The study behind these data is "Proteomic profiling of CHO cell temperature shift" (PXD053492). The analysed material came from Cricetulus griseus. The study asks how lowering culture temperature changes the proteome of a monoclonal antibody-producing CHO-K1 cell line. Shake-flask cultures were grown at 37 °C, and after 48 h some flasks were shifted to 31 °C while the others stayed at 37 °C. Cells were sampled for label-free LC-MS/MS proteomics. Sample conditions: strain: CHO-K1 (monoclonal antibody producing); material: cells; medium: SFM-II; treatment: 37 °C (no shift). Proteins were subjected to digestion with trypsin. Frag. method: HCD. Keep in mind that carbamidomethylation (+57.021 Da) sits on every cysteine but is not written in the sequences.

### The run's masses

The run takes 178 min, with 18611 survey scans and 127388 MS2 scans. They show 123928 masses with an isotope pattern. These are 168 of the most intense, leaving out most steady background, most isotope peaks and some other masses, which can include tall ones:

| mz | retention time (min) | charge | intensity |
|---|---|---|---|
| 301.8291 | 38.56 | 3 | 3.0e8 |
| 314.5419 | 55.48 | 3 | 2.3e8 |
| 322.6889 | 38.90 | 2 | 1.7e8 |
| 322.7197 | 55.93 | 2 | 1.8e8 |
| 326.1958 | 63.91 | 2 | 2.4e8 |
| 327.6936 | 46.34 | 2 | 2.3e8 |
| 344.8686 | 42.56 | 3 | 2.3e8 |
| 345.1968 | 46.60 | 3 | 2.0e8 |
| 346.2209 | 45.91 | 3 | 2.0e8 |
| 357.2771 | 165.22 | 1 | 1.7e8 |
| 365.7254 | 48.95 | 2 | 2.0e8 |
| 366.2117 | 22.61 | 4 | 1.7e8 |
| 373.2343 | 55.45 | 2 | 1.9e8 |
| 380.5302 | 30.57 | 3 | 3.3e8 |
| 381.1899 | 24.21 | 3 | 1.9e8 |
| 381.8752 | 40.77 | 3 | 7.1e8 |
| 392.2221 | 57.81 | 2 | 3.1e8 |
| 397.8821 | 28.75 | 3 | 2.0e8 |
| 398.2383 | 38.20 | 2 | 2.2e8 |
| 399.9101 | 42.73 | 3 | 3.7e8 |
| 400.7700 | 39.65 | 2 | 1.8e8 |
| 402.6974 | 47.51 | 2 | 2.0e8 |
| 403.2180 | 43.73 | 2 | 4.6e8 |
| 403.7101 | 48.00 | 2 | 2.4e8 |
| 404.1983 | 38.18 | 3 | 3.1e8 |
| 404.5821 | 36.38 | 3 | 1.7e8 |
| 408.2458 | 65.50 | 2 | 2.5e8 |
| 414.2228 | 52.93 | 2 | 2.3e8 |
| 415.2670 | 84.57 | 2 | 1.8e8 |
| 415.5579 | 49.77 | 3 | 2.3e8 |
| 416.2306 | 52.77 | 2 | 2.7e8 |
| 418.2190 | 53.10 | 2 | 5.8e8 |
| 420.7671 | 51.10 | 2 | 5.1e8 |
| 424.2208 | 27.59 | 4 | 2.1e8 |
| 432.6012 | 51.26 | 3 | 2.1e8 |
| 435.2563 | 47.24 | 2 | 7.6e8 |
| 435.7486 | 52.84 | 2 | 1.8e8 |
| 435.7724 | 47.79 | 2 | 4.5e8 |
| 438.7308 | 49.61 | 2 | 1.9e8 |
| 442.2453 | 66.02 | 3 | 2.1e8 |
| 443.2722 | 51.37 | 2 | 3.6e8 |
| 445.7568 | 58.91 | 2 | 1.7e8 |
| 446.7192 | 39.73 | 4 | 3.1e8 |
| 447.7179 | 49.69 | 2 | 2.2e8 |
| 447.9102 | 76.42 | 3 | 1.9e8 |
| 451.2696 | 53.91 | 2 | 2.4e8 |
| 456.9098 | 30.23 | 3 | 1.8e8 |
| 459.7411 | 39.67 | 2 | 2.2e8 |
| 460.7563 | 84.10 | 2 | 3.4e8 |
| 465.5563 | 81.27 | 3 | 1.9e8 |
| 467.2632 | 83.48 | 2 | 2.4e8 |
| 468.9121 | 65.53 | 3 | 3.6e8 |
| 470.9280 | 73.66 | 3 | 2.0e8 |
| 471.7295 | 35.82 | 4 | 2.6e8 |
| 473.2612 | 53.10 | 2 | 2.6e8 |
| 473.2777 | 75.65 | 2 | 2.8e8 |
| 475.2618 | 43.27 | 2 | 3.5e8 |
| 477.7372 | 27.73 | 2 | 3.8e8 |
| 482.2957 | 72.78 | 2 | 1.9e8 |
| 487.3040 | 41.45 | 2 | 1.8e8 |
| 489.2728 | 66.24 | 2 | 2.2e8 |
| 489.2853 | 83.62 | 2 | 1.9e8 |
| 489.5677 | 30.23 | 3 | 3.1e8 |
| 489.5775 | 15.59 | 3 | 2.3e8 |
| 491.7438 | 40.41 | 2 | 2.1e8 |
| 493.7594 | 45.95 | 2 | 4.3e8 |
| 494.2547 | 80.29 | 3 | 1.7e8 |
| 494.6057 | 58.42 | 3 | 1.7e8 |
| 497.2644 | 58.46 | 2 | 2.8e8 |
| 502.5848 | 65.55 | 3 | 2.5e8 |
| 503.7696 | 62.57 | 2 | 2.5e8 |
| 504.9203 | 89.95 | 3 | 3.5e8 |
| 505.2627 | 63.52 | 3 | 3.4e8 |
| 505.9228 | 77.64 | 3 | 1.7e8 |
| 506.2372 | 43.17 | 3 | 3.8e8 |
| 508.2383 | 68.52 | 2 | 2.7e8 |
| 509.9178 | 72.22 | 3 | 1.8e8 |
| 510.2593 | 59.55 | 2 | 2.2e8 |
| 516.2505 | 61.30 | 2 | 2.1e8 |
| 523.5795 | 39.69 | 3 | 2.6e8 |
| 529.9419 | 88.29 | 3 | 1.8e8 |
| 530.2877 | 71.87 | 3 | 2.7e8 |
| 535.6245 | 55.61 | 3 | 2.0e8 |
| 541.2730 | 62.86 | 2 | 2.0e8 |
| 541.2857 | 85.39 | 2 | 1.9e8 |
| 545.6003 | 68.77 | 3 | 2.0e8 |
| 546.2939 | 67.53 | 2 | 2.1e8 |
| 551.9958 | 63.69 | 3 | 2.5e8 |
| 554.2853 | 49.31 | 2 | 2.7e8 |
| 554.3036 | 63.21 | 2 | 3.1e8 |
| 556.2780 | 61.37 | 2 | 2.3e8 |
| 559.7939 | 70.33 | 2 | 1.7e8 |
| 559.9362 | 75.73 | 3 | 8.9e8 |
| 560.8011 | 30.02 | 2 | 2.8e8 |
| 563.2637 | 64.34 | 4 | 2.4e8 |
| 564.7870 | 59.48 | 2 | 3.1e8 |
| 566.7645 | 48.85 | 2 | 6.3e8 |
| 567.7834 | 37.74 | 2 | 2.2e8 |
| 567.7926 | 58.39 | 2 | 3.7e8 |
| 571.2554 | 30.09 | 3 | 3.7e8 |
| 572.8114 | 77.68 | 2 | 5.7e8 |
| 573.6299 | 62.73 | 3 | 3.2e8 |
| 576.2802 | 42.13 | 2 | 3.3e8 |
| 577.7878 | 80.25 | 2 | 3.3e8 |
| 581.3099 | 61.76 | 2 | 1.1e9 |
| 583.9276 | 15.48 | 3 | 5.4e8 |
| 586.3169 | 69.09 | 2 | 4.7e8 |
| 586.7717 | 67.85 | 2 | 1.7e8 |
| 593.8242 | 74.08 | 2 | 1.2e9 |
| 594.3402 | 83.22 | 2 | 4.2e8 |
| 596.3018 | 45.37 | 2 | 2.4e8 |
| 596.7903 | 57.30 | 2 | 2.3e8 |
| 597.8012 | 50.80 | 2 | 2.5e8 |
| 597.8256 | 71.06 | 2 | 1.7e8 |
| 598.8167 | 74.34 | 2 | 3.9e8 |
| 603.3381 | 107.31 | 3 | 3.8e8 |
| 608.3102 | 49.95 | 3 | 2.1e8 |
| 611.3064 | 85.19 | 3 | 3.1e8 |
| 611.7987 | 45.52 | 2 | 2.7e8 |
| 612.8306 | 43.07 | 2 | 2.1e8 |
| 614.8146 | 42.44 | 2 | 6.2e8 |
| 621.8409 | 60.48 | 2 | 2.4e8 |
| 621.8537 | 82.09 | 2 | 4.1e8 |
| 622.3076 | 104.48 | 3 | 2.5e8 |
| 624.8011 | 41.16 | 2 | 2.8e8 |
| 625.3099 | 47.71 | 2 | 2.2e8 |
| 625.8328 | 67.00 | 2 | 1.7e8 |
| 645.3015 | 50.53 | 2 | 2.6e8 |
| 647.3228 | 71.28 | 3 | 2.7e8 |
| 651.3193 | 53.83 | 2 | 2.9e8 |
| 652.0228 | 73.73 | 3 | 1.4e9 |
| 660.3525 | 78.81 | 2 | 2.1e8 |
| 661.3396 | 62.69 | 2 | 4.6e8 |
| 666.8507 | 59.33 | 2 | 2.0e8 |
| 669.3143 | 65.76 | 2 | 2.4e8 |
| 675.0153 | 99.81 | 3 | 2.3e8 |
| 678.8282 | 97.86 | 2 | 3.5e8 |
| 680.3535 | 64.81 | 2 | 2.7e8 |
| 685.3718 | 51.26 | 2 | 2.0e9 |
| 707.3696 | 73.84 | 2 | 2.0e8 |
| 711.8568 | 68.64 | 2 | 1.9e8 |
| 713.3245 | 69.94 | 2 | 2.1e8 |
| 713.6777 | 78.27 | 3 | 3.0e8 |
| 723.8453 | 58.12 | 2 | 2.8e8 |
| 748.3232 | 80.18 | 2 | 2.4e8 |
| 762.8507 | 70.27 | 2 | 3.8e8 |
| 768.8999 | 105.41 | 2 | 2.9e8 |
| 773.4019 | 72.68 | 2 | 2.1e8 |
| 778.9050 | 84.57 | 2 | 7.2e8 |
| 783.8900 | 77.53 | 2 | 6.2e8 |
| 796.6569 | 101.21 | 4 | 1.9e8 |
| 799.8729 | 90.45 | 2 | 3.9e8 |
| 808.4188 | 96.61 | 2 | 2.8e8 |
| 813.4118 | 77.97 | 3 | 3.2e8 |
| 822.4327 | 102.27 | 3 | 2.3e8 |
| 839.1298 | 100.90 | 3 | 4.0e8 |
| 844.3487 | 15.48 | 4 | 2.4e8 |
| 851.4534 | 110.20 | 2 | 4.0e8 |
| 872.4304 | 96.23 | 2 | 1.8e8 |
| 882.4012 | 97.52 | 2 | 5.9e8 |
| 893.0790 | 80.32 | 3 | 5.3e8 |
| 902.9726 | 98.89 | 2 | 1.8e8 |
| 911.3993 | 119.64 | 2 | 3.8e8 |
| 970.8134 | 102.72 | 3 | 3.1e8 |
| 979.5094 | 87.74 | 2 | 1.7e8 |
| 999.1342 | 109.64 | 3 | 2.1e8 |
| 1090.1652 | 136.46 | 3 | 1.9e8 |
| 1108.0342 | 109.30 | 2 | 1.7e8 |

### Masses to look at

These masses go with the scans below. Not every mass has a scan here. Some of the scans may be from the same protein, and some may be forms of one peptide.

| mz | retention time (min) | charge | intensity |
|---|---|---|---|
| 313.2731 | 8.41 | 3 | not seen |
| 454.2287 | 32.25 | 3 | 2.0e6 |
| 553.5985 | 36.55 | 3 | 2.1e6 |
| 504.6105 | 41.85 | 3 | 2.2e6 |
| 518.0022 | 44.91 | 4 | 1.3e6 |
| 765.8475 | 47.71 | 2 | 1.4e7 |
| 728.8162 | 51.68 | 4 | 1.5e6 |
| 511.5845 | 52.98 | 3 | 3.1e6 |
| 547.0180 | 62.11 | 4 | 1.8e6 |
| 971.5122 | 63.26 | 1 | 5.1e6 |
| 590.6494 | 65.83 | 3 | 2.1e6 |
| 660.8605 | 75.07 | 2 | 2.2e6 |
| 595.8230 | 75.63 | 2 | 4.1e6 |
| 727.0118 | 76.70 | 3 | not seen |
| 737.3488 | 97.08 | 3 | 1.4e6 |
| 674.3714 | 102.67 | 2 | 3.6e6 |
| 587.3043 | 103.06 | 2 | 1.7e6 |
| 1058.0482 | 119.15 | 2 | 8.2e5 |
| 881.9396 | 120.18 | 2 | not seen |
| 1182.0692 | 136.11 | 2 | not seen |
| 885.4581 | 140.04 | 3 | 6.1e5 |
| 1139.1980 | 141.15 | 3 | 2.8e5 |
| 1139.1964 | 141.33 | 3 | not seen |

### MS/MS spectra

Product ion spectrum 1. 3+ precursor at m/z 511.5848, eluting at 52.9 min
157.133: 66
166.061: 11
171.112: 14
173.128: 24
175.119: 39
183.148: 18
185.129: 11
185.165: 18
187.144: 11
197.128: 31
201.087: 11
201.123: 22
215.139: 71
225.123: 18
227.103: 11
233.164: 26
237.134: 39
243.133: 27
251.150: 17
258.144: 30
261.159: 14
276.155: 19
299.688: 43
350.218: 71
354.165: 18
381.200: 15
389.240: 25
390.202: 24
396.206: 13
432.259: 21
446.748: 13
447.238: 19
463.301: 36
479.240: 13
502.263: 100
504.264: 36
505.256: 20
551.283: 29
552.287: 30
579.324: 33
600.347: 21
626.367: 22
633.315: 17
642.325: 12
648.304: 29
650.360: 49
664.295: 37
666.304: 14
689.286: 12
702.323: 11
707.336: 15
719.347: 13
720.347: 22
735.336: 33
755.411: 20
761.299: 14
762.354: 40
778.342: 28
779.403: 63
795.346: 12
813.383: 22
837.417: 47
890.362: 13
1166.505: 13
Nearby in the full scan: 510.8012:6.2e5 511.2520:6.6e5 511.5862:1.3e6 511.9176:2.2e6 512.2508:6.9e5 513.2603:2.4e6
Ions assigned: 276.16 = y2, 389.24 = y3, 504.26 = y4, 664.30 = y5, 778.34 = y6, 350.22 = b3, 463.30 = b4, 626.37 = b5, 755.41 = b6, 258.14 = y2-H2O, 890.36 = y7-NH3, 1166.51 = y9-NH3, 185.17 = a2
Possible peptides:
1. IVHLYENCDLEK: 0.99
Source protein: Neurolysin, mitochondrial (Nln, G3H4M6)

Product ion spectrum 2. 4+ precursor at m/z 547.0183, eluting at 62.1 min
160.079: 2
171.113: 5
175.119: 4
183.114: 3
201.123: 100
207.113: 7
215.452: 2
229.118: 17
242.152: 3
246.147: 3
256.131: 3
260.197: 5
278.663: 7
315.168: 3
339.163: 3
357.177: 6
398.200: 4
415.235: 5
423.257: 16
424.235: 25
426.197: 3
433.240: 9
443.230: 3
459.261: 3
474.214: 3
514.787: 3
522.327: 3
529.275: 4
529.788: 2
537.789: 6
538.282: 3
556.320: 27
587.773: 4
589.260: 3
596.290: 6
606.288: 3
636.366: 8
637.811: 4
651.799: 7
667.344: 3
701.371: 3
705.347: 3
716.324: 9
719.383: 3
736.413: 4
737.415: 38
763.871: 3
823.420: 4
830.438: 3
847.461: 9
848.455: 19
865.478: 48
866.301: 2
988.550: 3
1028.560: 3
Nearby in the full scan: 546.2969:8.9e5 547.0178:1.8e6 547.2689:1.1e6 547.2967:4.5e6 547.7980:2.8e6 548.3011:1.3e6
Ions assigned: 175.12 = y1, 459.26 = y4, 556.32 = y5, 278.66 = y5++, 701.37 = y13++, 474.21 = b7++, 587.77 = b10++, 651.80 = b11++, 716.32 = b12++, 736.41 = y7-H2O, 207.11 = a2
Possible peptides:
1. SFFHQHYLGGQEPTPGNIR: 0.90
Source protein: Large proline-rich protein BAG6 (Bag6, A0A9J7J2H4)
Probable second peptide in the scan: DIQTNVYIK, charge 2, m/z 547.30; its peaks: 229.12 = b2, 260.20 = y2, 357.18 = b3, 423.26 = y3, 522.33 = y4, 636.37 = y5, 737.42 = y6, 865.48 = y7

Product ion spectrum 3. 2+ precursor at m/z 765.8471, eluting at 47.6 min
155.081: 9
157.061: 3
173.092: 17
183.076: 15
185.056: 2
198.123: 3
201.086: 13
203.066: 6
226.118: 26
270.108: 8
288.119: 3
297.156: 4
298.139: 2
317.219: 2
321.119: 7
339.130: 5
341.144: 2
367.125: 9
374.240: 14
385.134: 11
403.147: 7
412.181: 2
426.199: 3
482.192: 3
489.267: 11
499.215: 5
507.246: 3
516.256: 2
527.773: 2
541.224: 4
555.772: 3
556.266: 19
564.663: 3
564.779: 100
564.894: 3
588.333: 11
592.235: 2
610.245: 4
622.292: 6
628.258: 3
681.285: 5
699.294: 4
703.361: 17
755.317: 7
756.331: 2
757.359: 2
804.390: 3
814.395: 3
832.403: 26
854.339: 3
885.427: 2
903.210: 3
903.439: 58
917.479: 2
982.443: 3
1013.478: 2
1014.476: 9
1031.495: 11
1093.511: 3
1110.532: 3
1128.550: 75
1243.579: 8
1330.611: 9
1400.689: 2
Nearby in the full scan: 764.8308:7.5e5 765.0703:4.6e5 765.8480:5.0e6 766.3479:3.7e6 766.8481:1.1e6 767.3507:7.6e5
Ions assigned: 317.22 = y3, 374.24 = y4, 489.27 = y5, 588.33 = y6, 703.36 = y7, 832.40 = y8, 903.44 = y9, 1031.50 = y10, 516.26 = y10++, 1128.55 = y11, 564.78 = y11++, 1243.58 = y12, 622.29 = y12++, 1330.61 = y13, 201.09 = b2, 288.12 = b3, 403.15 = b4, 628.26 = b6, 699.29 = b7, 814.40 = y8-H2O, 885.43 = y9-H2O, 1013.48 = y10-H2O, 1014.48 = y10-NH3, 507.25 = y10-H2O++, 1110.53 = y11-H2O, 555.77 = y11-H2O++, 556.27 = y11-NH3++, 183.08 = b2-H2O, 270.11 = b3-H2O, 385.13 = b4-H2O, 482.19 = b5-H2O, 610.25 = b6-H2O, 681.29 = b7-H2O, 173.09 = a2, 185.06 = internal-SD-H2O, 198.12 = internal-PQ-CO, 203.07 = internal-SD, 226.12 = internal-PQ, 297.16 = internal-PQA, 341.14 = internal-DPQ, 412.18 = internal-DPQA, 426.20 = internal-PQAE, 541.22 = internal-PQAED
Possible peptides:
1. EASDPQAEDVDGGLK: 0.99
Source protein: F-actin-capping protein subunit alpha (Capza1, A0A8C2LCE2)

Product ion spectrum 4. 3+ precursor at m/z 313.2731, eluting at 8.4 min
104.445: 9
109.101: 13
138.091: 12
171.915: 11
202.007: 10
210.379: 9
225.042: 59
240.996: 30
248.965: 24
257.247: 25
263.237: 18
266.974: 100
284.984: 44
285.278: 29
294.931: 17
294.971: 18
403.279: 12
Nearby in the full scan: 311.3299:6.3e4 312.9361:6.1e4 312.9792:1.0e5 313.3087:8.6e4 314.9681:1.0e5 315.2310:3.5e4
Ions assigned: none
Possible peptides: no confident match

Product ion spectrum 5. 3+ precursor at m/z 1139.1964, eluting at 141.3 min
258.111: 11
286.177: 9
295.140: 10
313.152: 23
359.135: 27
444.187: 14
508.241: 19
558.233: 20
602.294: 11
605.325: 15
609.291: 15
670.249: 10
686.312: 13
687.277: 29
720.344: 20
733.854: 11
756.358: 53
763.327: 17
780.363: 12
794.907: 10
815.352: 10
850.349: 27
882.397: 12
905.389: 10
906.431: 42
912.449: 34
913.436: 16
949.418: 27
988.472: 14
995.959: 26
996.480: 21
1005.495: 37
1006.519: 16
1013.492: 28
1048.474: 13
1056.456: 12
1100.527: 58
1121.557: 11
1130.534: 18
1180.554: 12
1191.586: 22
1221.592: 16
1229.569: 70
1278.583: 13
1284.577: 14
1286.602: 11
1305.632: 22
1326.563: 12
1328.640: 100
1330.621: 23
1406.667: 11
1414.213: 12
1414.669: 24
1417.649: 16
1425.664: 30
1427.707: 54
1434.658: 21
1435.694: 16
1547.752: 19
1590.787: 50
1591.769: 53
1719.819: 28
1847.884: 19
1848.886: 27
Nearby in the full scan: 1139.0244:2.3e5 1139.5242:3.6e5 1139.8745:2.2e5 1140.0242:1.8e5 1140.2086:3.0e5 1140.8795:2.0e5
Ions assigned: 605.33 = y5, 720.34 = y6, 906.43 = y7, 1005.50 = y8, 1191.59 = y9, 1305.63 = y10, 1434.66 = y11, 1547.75 = y12, 995.96 = y16++, 1326.56 = b12, 1425.66 = b13, 988.47 = y8-NH3, 1417.65 = y11-NH3, 1719.82 = b16-H2O, 295.14 = internal-PSQ-H2O, 313.15 = internal-PSQ, 444.19 = internal-PSQM, 686.31 = internal-PSQMLE
Possible peptides:
1. FSGTNVETDFVEVPSQMLENWVWDTESLR: 0.90
Source protein: Neurolysin, mitochondrial (Nln, G3H4M6)

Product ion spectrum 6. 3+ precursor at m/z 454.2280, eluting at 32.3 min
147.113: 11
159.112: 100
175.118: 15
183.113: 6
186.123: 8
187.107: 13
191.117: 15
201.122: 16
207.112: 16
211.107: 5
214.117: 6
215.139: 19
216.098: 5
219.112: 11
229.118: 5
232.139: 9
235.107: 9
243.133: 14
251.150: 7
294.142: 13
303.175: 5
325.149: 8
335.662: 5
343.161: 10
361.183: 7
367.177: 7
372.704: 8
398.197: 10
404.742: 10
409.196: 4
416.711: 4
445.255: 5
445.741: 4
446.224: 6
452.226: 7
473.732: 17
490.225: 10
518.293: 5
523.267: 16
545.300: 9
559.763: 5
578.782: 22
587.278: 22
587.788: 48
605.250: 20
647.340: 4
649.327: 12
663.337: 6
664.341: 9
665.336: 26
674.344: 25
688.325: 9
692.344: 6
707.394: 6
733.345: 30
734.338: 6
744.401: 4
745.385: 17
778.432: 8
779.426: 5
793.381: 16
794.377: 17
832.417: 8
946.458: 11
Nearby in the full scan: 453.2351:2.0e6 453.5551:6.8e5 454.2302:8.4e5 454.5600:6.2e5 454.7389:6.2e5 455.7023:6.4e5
Ions assigned: 175.12 = y1, 232.14 = y2, 361.18 = y3, 490.23 = y4, 605.25 = y5, 733.35 = y6, 367.18 = y6++, 832.42 = y7, 416.71 = y7++, 946.46 = y8, 473.73 = y8++, 523.27 = y9++, 587.79 = y10++, 187.11 = b2, 578.78 = y10-H2O++, 159.11 = a2, 186.12 = internal-VN-CO, 201.12 = internal-VE-CO, 211.11 = internal-VE-H2O, 214.12 = internal-VN, 229.12 = internal-VE, 325.15 = internal-EVN-H2O, 343.16 = internal-EVN
Possible peptides:
1. SVEVNVKDEEGR: 0.99
Source protein: Acyl-CoA-binding domain-containing protein 6 (Acbd6, G3H7I4)

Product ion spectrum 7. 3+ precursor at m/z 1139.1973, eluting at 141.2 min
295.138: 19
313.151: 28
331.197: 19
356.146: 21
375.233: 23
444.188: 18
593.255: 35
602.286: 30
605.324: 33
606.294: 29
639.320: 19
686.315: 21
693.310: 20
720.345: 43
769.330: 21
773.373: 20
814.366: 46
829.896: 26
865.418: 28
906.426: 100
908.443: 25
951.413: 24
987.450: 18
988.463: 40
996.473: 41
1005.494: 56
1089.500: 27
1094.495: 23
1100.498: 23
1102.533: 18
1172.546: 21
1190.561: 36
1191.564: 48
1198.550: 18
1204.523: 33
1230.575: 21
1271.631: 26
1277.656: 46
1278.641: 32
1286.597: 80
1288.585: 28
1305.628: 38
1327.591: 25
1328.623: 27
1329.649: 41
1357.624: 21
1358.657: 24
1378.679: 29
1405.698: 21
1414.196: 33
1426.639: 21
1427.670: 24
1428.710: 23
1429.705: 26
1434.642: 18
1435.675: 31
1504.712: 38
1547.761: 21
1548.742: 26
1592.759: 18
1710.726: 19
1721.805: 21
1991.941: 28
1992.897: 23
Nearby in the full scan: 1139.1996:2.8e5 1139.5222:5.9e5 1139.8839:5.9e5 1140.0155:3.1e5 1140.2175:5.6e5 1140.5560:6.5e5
The same precursor as scan 5 and at about the same time. Recurring here: scan 5's y5, y6, y7, y8, y9, y10, y11 and y12.
Ions assigned: 375.23 = y3, 605.32 = y5, 720.35 = y6, 906.43 = y7, 1005.49 = y8, 1191.56 = y9, 1305.63 = y10, 1434.64 = y11, 1547.76 = y12, 606.29 = b6, 951.41 = b9, 988.46 = y8-NH3, 1288.59 = y10-NH3, 987.45 = y16-NH3++, 1504.71 = b14-H2O, 295.14 = internal-PSQ-H2O, 313.15 = internal-PSQ, 444.19 = internal-PSQM, 686.32 = internal-PSQMLE
Possible peptides:
1. FSGTNVETDFVEVPSQMLENWVWDTESLR: 0.90
Source protein: Neurolysin, mitochondrial (Nln, G3H4M6)

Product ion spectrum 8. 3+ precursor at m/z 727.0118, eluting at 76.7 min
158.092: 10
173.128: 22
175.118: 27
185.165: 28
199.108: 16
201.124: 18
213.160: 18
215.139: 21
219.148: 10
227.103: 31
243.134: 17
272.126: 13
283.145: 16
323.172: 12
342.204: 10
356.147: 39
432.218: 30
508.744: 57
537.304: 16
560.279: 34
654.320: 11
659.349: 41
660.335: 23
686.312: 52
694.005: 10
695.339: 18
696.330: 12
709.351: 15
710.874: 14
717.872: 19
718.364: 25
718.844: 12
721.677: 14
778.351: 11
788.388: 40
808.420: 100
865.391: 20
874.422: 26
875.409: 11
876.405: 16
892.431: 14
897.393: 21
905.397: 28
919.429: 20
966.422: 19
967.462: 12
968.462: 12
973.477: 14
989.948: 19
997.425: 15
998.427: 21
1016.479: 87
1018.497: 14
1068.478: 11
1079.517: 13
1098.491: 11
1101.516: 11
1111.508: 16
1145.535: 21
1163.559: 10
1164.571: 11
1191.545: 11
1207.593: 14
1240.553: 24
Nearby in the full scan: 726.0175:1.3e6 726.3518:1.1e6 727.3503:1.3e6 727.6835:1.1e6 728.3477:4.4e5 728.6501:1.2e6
Ions assigned: 175.12 = y1, 432.22 = y4, 560.28 = y5, 659.35 = y6, 788.39 = y7, 919.43 = y8, 1016.48 = y9, 508.74 = y9++, 1145.54 = y10, 686.31 = y12++, 272.13 = b3, 695.34 = b7, 808.42 = b8, 1163.56 = b11, 158.09 = y1-NH3, 199.11 = internal-PE-CO, 215.14 = internal-TL, 227.10 = internal-PE, 323.17 = internal-PPQ, 356.15 = internal-PEE, 537.30 = internal-PPQTL, 1164.57 = b11 isotope
Possible peptides:
1. VGDPPQTLPEEPMEVQGAER: 0.99
Source protein: Large proline-rich protein BAG6 (Bag6, A0A9J7J2H4)

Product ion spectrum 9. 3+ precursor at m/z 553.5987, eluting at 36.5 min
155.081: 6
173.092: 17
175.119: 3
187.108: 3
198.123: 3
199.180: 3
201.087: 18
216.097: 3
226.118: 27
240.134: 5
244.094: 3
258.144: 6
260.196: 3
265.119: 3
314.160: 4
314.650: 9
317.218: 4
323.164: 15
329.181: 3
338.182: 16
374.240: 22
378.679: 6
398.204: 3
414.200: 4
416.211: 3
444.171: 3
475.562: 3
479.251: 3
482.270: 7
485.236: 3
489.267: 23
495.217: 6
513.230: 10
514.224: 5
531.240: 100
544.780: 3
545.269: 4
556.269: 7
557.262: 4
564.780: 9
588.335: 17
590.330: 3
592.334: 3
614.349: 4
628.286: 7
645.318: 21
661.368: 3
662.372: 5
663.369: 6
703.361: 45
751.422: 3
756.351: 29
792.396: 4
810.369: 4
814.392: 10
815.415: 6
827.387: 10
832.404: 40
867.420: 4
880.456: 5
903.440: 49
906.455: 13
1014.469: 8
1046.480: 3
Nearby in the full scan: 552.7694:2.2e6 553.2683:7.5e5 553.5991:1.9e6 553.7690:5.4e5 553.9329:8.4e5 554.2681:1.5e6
Relative to scan 3, the neutral mass is about 128.09 Da heavier. The peaks in common include that scan's y3, y4, y5, y6, y7, y8, y9 and y11++. Moved by the same mass: scan 3's b2 to 329.18 (b3 here), b3 to 416.21 (b4 here), b4 to 531.24 (b5 here), b6 to 756.35 (b7 here), b7 to 827.39 (b8 here).
Ions assigned: 260.20 = y2, 317.22 = y3, 374.24 = y4, 489.27 = y5, 588.34 = y6, 703.36 = y7, 832.40 = y8, 903.44 = y9, 564.78 = y11++, 258.14 = b2, 329.18 = b3, 416.21 = b4, 531.24 = b5, 314.65 = b6++, 756.35 = b7, 378.68 = b7++, 827.39 = b8, 414.20 = b8++, 814.39 = y8-H2O, 1014.47 = y10-NH3, 556.27 = y11-NH3++, 240.13 = b2-H2O, 398.20 = b4-H2O, 513.23 = b5-H2O, 810.37 = b8-NH3, 173.09 = internal-EA-CO, 198.12 = internal-PQ-CO, 201.09 = internal-EA, 226.12 = internal-PQ, 444.17 = internal-QAED
Possible peptides:
1. KEASDPQAEDVDGGLK: 0.99
Source protein: F-actin-capping protein subunit alpha (Capza1, A0A8C2LCE2)

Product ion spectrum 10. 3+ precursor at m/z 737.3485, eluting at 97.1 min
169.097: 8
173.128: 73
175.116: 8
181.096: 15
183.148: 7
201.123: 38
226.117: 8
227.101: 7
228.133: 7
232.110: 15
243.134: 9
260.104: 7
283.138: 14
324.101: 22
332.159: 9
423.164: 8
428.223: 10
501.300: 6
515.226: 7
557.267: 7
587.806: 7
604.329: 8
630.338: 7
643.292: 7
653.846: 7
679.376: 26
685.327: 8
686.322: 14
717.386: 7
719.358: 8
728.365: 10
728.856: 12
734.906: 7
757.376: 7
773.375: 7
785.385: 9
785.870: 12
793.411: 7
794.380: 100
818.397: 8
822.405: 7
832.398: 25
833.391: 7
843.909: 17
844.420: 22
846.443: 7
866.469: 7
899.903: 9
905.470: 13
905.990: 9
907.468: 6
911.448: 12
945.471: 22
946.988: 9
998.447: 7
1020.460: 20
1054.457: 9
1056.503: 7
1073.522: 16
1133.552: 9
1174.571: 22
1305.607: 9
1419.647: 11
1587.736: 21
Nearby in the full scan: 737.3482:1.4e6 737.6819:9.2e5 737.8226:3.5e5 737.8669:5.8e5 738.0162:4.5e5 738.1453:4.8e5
Ions assigned: 428.22 = y4, 557.27 = y5, 685.33 = y6, 832.40 = y7, 945.47 = y8, 1073.52 = y9, 1174.57 = y10, 587.81 = y10++, 1305.61 = y11, 1419.65 = y12, 1587.74 = y14, 794.38 = y14++, 843.91 = y15++, 201.12 = b2, 1056.50 = y9-NH3, 785.39 = y14-H2O++, 785.87 = y14-NH3++, 773.38 = b7-H2O, 173.13 = a2, 169.10 = internal-PA, 232.11 = internal-CV-CO, 260.10 = internal-CV, 283.14 = internal-PAN, 324.10 = internal-YC, 423.16 = internal-YCV, 515.23 = internal-PANMT
Possible peptides:
1. SLYCVPANMTQLFQESGHK: 0.99
Source protein: Eukaryotic translation initiation factor 2D (I79_007610, G3HAZ8)

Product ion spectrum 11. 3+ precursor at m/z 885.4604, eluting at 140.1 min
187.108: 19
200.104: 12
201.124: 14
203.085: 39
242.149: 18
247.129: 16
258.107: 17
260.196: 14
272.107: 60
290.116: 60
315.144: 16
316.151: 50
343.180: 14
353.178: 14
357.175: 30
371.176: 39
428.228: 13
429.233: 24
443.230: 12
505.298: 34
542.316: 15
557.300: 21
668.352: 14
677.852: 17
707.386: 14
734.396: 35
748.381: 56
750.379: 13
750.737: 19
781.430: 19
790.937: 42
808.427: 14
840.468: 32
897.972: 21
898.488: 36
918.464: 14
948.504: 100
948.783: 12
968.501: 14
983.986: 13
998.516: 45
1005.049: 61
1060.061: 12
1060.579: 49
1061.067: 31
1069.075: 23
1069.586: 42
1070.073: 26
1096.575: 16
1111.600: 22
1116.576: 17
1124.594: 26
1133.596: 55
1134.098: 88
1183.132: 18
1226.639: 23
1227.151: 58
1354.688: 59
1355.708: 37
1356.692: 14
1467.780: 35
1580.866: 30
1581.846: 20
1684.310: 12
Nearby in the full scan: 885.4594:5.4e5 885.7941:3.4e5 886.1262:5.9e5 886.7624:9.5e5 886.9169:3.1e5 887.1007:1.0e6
Ions assigned: 260.20 = y2, 505.30 = y5, 748.38 = y8, 443.23 = y9++, 998.52 = y10, 1111.60 = y11, 1354.69 = y13, 677.85 = y13++, 1467.78 = y14, 734.40 = y14++, 1580.87 = y15, 790.94 = y15++, 840.47 = y16++, 897.97 = y17++, 948.50 = y18++, 1005.05 = y19++, 1069.08 = y20++, 1133.60 = y21++, 1183.13 = y22++, 1226.64 = y23++, 203.09 = b2, 290.12 = b3, 1060.06 = y20-H2O++, 1060.58 = y20-NH3++, 1124.59 = y21-H2O++, 272.11 = b3-H2O, 371.18 = b4-H2O, 187.11 = internal-SV, 201.12 = internal-SI, 242.15 = internal-QL, 258.11 = internal-EQ, 316.15 = internal-SVE, 357.18 = internal-VEQ, 429.23 = internal-LTDV, 1069.59 = y20++ isotope, 1134.10 = y21++ isotope
Possible peptides:
1. AMSVEQLTDVLINEILHGADGTSIK: 0.99
Source protein: N-acetyltaurine hydrolase (Pter, G3HN62)

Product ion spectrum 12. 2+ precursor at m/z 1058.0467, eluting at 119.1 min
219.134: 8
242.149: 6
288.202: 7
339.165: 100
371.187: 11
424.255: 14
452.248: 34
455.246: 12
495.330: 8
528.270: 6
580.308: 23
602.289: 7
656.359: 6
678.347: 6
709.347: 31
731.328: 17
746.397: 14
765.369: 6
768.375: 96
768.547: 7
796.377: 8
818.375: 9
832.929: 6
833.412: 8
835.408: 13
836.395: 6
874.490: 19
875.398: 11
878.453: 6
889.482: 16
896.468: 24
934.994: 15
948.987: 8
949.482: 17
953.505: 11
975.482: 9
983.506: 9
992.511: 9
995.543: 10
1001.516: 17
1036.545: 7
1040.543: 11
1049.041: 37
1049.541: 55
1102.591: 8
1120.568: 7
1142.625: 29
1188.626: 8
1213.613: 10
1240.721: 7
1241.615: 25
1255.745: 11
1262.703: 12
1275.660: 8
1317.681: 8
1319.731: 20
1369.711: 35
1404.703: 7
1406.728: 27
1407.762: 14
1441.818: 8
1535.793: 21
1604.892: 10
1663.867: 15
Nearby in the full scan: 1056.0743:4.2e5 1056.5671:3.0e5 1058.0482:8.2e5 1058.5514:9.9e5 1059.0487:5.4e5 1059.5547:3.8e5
Ions assigned: 580.31 = y5, 796.38 = y7, 1049.54 = y9, 1120.57 = y10, 1001.52 = y18++, 896.47 = b8, 995.54 = b9, 1319.73 = b12, 1535.79 = b14, 835.41 = y15-H2O++, 948.99 = y17-H2O++, 949.48 = y17-NH3++, 992.51 = y18-H2O++, 878.45 = b8-H2O, 1049.04 = parent-H2O++
Possible peptides:
1. LSARIFGEVARPTDSKSMK with a sodium ion in place of a proton (+21.982 Da); the site is not settled: 0.35
Source protein: Small ribosomal subunit protein mS33 (Mrps33, G3HGK4), if the peptide is right

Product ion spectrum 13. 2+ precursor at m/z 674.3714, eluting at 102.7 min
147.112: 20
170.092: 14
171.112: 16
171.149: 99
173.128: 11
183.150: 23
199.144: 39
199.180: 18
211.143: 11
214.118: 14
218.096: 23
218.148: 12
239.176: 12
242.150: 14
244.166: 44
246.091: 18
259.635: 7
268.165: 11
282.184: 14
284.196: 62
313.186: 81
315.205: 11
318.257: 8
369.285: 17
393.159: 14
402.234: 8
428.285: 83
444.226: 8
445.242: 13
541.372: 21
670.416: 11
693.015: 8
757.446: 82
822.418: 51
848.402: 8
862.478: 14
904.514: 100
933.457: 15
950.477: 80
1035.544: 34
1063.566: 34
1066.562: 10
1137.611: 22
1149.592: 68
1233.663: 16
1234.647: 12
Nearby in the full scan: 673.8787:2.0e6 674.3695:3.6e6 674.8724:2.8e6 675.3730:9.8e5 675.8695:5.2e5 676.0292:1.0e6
Ions assigned: 147.11 = y1, 218.15 = y2, 428.29 = y4, 541.37 = y5, 670.42 = y6, 757.45 = y7, 904.51 = y8, 1035.54 = y9, 1149.59 = y10, 199.14 = b2, 313.19 = b3, 444.23 = b4, 171.15 = a2, 183.15 = internal-LP-CO, 211.14 = internal-LP, 214.12 = internal-VN, 218.10 = internal-NM-CO, 246.09 = internal-NM, 393.16 = internal-NMF
Possible peptides:
1. VVNMFSELPLAK: 0.99
Source protein: Small ribosomal subunit protein mS33 (Mrps33, G3HGK4)
Probable second peptide in the scan: IGLIQFCLSAPK, charge 2, m/z 673.88; its peaks: 171.11 = b2, 244.17 = y2, 284.20 = b3, 315.21 = y3, 402.23 = y4, 822.42 = y7, 950.48 = y8, 1233.66 = y11

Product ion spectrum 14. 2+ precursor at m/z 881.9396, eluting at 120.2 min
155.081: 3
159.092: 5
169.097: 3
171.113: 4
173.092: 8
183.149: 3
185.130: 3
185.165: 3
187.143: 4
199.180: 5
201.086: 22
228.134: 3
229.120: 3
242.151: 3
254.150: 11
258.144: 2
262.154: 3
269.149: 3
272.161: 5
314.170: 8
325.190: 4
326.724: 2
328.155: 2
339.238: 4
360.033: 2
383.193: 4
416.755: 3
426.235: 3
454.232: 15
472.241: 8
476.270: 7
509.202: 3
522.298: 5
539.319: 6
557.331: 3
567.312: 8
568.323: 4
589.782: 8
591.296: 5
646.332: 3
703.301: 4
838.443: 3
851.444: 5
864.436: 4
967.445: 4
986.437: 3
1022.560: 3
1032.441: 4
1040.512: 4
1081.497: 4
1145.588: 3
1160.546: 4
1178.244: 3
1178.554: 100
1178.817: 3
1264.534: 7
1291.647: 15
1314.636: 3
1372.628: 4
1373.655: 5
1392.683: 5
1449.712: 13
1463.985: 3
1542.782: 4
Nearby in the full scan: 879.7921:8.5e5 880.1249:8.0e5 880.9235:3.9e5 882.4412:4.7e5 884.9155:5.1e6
Ions assigned: 476.27 = y4, 591.30 = y5, 851.44 = y7, 1081.50 = y9, 1178.55 = y10, 589.78 = y10++, 1291.65 = y11, 646.33 = y11++, 1392.68 = y12, 1449.71 = y13, 201.09 = b2, 314.17 = b3, 472.24 = b5, 258.14 = y2-H2O, 1160.55 = y10-H2O, 454.23 = b5-H2O, 567.31 = b6-H2O, 173.09 = a2, 171.11 = internal-LG, 229.12 = internal-ID, 254.15 = internal-LGT-H2O, 272.16 = internal-LGT
Possible peptides:
1. AELGTLPDDFIDSLEK: 0.99
Source protein: Neurolysin, mitochondrial (Nln, G3H4M6)

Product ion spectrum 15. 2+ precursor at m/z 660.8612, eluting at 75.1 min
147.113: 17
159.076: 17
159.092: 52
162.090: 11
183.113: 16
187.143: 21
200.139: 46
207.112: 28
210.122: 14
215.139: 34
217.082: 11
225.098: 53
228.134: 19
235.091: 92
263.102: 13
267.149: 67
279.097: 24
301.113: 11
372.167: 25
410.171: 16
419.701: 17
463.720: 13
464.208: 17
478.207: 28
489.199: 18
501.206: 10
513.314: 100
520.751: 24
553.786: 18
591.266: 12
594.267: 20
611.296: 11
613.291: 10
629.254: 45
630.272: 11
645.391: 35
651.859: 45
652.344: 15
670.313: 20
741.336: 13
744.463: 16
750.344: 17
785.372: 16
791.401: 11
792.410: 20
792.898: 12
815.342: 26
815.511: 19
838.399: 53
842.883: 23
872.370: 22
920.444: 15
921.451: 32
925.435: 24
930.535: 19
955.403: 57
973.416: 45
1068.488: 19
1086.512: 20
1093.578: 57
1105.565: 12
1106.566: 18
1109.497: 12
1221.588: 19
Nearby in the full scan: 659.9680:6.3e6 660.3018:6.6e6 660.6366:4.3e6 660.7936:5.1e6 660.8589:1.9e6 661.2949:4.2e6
Ions assigned: 147.11 = y1, 645.39 = y6, 744.46 = y7, 815.51 = y8, 930.54 = y9, 1093.58 = y10, 228.13 = b2, 210.12 = b2-H2O, 489.20 = b4-NH3, 200.14 = a2, 651.86 = parent-H2O++, 652.34 = parent-NH3++
Possible peptides:
1. QVYDAVGTINLK: 0.99
Source protein: Neurolysin, mitochondrial (Nln, G3H4M6)
Probable second peptide in the scan: FSGWYDADLSPAGHEEAK, charge 3, m/z 660.63; its peaks: 478.21 = b4, 613.29 = y5, 670.31 = y6, 925.44 = y9

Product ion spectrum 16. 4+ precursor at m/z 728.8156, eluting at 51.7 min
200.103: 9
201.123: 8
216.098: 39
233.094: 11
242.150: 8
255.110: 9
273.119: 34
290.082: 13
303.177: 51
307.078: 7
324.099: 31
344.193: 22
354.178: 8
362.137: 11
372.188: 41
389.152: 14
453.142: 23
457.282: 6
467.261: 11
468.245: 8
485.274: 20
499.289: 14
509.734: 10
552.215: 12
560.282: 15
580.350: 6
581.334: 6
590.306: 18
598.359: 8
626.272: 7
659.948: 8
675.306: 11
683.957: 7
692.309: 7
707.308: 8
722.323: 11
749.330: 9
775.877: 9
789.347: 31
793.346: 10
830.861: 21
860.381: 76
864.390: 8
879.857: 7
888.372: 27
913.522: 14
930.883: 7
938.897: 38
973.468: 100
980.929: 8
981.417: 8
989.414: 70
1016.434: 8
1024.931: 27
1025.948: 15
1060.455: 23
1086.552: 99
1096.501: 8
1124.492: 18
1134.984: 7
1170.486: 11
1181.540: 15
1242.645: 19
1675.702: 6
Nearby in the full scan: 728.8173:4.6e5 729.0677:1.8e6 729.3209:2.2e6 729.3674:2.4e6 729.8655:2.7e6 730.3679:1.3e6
Ions assigned: 303.18 = y2, 509.73 = y8++, 692.31 = y11++, 749.33 = y12++, 830.86 = y13++, 888.37 = y14++, 938.90 = y15++, 626.27 = y15+++, 989.41 = y16++, 659.95 = y16+++, 1024.93 = y17++, 1060.46 = y18++, 707.31 = y18+++, 1124.49 = y20++, 324.10 = b2, 453.14 = b3, 552.22 = b4, 722.32 = b6, 793.35 = b7, 864.39 = b8, 789.35 = b21+++, 879.86 = y14-NH3++, 1016.43 = y17-NH3++, 200.10 = internal-GAA, 242.15 = internal-LGA, 389.15 = internal-CEV
Possible peptides:
1. YCEVLGAAATTDYNNNHEGREEDQR: 0.99
Source protein: Large proline-rich protein BAG6 (Bag6, A0A9J7J2H4)
Probable second peptide in the scan: NTGVILANDANAER, charge 2, m/z 729.36; its peaks: 216.10 = b2, 273.12 = b3, 372.19 = b4, 485.27 = b5, 560.28 = y5, 598.36 = b6, 675.31 = y6, 973.47 = y9, 1086.55 = y10, 1242.65 = y12

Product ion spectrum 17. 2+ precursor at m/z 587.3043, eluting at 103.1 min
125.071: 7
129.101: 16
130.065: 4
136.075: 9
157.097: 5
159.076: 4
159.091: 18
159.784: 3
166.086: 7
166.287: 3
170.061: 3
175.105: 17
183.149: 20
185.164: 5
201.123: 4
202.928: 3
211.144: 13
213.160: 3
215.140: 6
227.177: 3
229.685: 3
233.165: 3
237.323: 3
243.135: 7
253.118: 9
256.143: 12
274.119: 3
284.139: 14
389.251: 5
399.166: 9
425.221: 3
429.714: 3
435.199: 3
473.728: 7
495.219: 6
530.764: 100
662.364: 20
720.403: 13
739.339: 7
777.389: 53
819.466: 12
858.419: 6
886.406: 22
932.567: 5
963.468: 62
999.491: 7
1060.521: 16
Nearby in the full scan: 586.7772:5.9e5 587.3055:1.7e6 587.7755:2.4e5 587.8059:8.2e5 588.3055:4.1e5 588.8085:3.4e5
Ions assigned: 389.25 = y3, 662.36 = y5, 777.39 = y6, 963.47 = y7, 1060.52 = y8, 530.76 = y8++, 211.14 = b2, 999.49 = b8, 473.73 = y7-NH3++, 183.15 = a2, 215.14 = internal-LT, 256.14 = internal-PW-CO, 274.12 = internal-CL, 284.14 = internal-PW, 399.17 = internal-PWD, 159.09 = immonium W
Possible peptides:
1. LPWDCLLTR: 0.99
Source protein: Eukaryotic translation initiation factor 2D (I79_007610, G3HAZ8)

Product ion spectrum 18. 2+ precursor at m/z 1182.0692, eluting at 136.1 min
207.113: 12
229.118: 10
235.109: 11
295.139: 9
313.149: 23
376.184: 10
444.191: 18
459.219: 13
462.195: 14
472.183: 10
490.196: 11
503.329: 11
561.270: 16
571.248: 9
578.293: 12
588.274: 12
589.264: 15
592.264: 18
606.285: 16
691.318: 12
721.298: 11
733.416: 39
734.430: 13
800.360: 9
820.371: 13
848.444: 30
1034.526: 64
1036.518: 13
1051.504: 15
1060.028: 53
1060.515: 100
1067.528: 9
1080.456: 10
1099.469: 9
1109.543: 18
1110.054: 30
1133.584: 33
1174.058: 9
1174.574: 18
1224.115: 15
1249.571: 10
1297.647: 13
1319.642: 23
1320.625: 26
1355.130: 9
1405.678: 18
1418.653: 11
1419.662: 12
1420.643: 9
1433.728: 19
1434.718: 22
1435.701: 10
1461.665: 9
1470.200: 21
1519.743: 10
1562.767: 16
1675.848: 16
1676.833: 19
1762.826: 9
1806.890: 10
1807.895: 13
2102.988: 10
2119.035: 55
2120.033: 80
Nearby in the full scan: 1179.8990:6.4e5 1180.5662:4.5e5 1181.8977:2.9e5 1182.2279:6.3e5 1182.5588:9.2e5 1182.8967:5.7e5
Ions assigned: 503.33 = y4, 733.42 = y6, 848.44 = y7, 1034.53 = y8, 1133.58 = y9, 1433.73 = y11, 1562.77 = y12, 1675.85 = y13, 229.12 = b2
Possible peptides:
1. EVPSQM[Oxidation]LENWVWDTESLRK: 0.95
Source protein: Neurolysin, mitochondrial (Nln, G3H4M6)

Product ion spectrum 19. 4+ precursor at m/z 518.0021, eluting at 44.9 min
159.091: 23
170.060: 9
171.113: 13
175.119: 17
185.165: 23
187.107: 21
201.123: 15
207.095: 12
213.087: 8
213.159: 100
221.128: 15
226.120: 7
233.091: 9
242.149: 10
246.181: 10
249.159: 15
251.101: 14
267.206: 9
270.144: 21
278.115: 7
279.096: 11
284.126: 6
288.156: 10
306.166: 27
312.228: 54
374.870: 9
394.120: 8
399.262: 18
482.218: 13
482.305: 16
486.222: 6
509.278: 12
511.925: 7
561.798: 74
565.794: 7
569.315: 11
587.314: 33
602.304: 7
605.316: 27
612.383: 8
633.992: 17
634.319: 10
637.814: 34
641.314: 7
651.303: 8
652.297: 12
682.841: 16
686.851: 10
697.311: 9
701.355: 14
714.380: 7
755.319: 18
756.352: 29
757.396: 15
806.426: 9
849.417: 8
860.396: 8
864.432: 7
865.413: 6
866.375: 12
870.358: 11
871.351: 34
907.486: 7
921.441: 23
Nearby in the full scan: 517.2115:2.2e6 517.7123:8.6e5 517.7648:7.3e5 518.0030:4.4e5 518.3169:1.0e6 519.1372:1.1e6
Ions assigned: 175.12 = y1, 561.80 = y9++, 374.87 = y9+++, 605.32 = y10++, 686.85 = y11++, 242.15 = b2, 486.22 = b4, 697.31 = b6, 860.40 = b7
Possible peptides:
1. LQEDPNYSPQRFPNAHR: 0.90
Source protein: Large proline-rich protein BAG6 (Bag6, A0A9J7J2H4)

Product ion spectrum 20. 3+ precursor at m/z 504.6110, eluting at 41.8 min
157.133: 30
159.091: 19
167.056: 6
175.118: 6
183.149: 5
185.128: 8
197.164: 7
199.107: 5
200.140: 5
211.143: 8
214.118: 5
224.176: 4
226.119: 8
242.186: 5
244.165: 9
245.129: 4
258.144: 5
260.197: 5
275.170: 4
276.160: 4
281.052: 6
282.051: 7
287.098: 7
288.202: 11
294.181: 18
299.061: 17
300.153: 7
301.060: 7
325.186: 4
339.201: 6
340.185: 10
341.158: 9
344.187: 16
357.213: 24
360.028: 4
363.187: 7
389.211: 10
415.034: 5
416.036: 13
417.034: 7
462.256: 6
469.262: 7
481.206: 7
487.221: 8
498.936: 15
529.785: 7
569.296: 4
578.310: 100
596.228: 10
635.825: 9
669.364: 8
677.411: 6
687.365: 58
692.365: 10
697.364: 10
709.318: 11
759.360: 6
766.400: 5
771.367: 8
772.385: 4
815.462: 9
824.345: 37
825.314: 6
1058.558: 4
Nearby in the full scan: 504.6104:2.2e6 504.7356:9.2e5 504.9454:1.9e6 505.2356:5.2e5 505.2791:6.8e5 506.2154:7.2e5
Ions assigned: 363.19 = y3, 462.26 = y4, 687.37 = y6, 344.19 = y6++, 815.46 = y7, 1058.56 = y9, 529.79 = y9++, 578.31 = y10++, 635.83 = y11++, 692.37 = y12++, 242.19 = b2, 357.21 = b3, 697.36 = b6, 258.14 = y2-H2O, 224.18 = b2-H2O, 339.20 = b3-H2O, 340.19 = b3-NH3, 498.94 = parent-NH3+++, 226.12 = internal-PQ, 325.19 = internal-PQV, 159.09 = immonium W
Possible peptides:
1. KLDPGWKPQVSEK: 0.99
Source protein: Acyl-CoA-binding domain-containing protein 6 (Acbd6, G3H7I4)
Probable second peptide in the scan: ALDLDSSCK, charge 2, m/z 504.74; its peaks: 185.13 = b2, 300.15 = b3, 481.21 = y4, 709.32 = y6, 824.35 = y7

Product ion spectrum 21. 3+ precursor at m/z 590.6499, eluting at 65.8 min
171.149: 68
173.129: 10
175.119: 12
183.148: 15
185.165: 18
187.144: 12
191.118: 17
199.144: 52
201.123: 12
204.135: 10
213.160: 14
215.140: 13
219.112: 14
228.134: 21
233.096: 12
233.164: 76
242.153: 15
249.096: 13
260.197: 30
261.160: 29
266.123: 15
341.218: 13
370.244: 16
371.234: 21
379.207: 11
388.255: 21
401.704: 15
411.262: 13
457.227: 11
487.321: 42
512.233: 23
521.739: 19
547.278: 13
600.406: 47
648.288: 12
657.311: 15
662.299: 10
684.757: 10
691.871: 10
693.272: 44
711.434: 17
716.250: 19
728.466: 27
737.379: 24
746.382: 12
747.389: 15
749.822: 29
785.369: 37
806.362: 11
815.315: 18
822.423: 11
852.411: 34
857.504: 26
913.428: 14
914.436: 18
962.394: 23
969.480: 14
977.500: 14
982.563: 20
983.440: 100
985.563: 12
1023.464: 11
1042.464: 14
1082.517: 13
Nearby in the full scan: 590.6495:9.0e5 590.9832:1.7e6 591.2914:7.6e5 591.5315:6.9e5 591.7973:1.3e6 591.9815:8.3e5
Ions assigned: 260.20 = y2, 388.26 = y3, 487.32 = y4, 600.41 = y5, 728.47 = y6, 857.50 = y7, 985.56 = y8, 261.16 = b2, 657.31 = b5, 785.37 = b6, 913.43 = b7, 457.23 = b7++, 1042.46 = b8, 521.74 = b8++, 370.24 = y3-H2O, 371.23 = y3-NH3, 711.43 = y6-NH3, 746.38 = y12-H2O++, 233.16 = a2, 341.22 = internal-QIV, 379.21 = internal-LQH
Possible peptides:
1. FLQHMQQEQIVQIK: 0.99
Source protein: Eukaryotic translation initiation factor 2D (I79_007610, G3HAZ8)
Probable second peptide in the scan: VVMDYANLEK, charge 2, m/z 591.29; its peaks: 199.14 = b2, 737.38 = y6, 852.41 = y7, 983.44 = y8, 1082.52 = y9

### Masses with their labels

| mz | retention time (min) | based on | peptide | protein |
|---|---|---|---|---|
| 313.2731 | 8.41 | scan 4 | unknown | - |
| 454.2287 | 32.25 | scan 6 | SVEVNVKDEEGR | Acbd6 |
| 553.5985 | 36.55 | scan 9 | KEASDPQAEDVDGGLK | Capza1 |
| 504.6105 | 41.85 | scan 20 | KLDPGWKPQVSEK | Acbd6 |
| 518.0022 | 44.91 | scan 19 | LQEDPNYSPQRFPNAHR | Bag6 |
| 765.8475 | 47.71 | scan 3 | EASDPQAEDVDGGLK | Capza1 |
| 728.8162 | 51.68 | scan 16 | YCEVLGAAATTDYNNNHEGREEDQR | Bag6 |
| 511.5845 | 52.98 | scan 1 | IVHLYENCDLEK | Nln |
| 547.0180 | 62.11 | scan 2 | SFFHQHYLGGQEPTPGNIR | Bag6 |
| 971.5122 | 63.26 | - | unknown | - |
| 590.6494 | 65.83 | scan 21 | FLQHMQQEQIVQIK | Eukaryotic translation initiation factor 2D (G3HAZ8) |
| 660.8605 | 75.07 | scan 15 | QVYDAVGTINLK | Nln |
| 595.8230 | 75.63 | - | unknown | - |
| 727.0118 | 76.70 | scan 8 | VGDPPQTLPEEPMEVQGAER | Bag6 |
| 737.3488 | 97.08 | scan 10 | SLYCVPANMTQLFQESGHK | Eukaryotic translation initiation factor 2D (G3HAZ8) |
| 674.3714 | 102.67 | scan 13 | VVNMFSELPLAK | Mrps33 |
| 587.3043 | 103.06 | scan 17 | LPWDCLLTR | Eukaryotic translation initiation factor 2D (G3HAZ8) |
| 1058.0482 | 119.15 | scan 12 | LSARIFGEVARPTDSKSMK with a sodium ion in place of a proton (+21.982 Da) (unlocalised) (only a guess) | Mrps33, if the peptide is right |
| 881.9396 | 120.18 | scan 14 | AELGTLPDDFIDSLEK | Nln |
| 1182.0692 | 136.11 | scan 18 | EVPSQM[Oxidation]LENWVWDTESLRK | Nln |
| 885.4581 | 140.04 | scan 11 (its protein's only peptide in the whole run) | AMSVEQLTDVLINEILHGADGTSIK | Pter (rests on one peptide) |
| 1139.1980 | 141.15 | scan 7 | FSGTNVETDFVEVPSQMLENWVWDTESLR | Nln |
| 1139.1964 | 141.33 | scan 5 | FSGTNVETDFVEVPSQMLENWVWDTESLR | Nln |

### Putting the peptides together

- Scans 1, 5, 7, 14, 15 and 18: 5 peptides of Neurolysin, mitochondrial (Nln, G3H4M6). These scans cover residues 70-81, 146-157, 218-233 and 515-544 of its 704 residues.
- Scans 2, 8, 16 and 19: 4 peptides of Large proline-rich protein BAG6 (Bag6, A0A9J7J2H4). These scans cover residues 291-315, 850-868, 1006-1025 and 1173-1189 of its 1195 residues.
- Scans 3 and 9: 2 peptides of F-actin-capping protein subunit alpha (Capza1, A0A8C2LCE2). These scans cover residues 103-118 of its 286 residues.
- Scans 6 and 20: 2 peptides of Acyl-CoA-binding domain-containing protein 6 (Acbd6, G3H7I4). These scans cover residues 120-132 and 182-193 of its 282 residues.
- Scans 10, 17 and 21: 3 peptides of Eukaryotic translation initiation factor 2D (I79_007610, G3HAZ8). These scans cover residues 327-340, 390-408 and 462-470 of its 590 residues.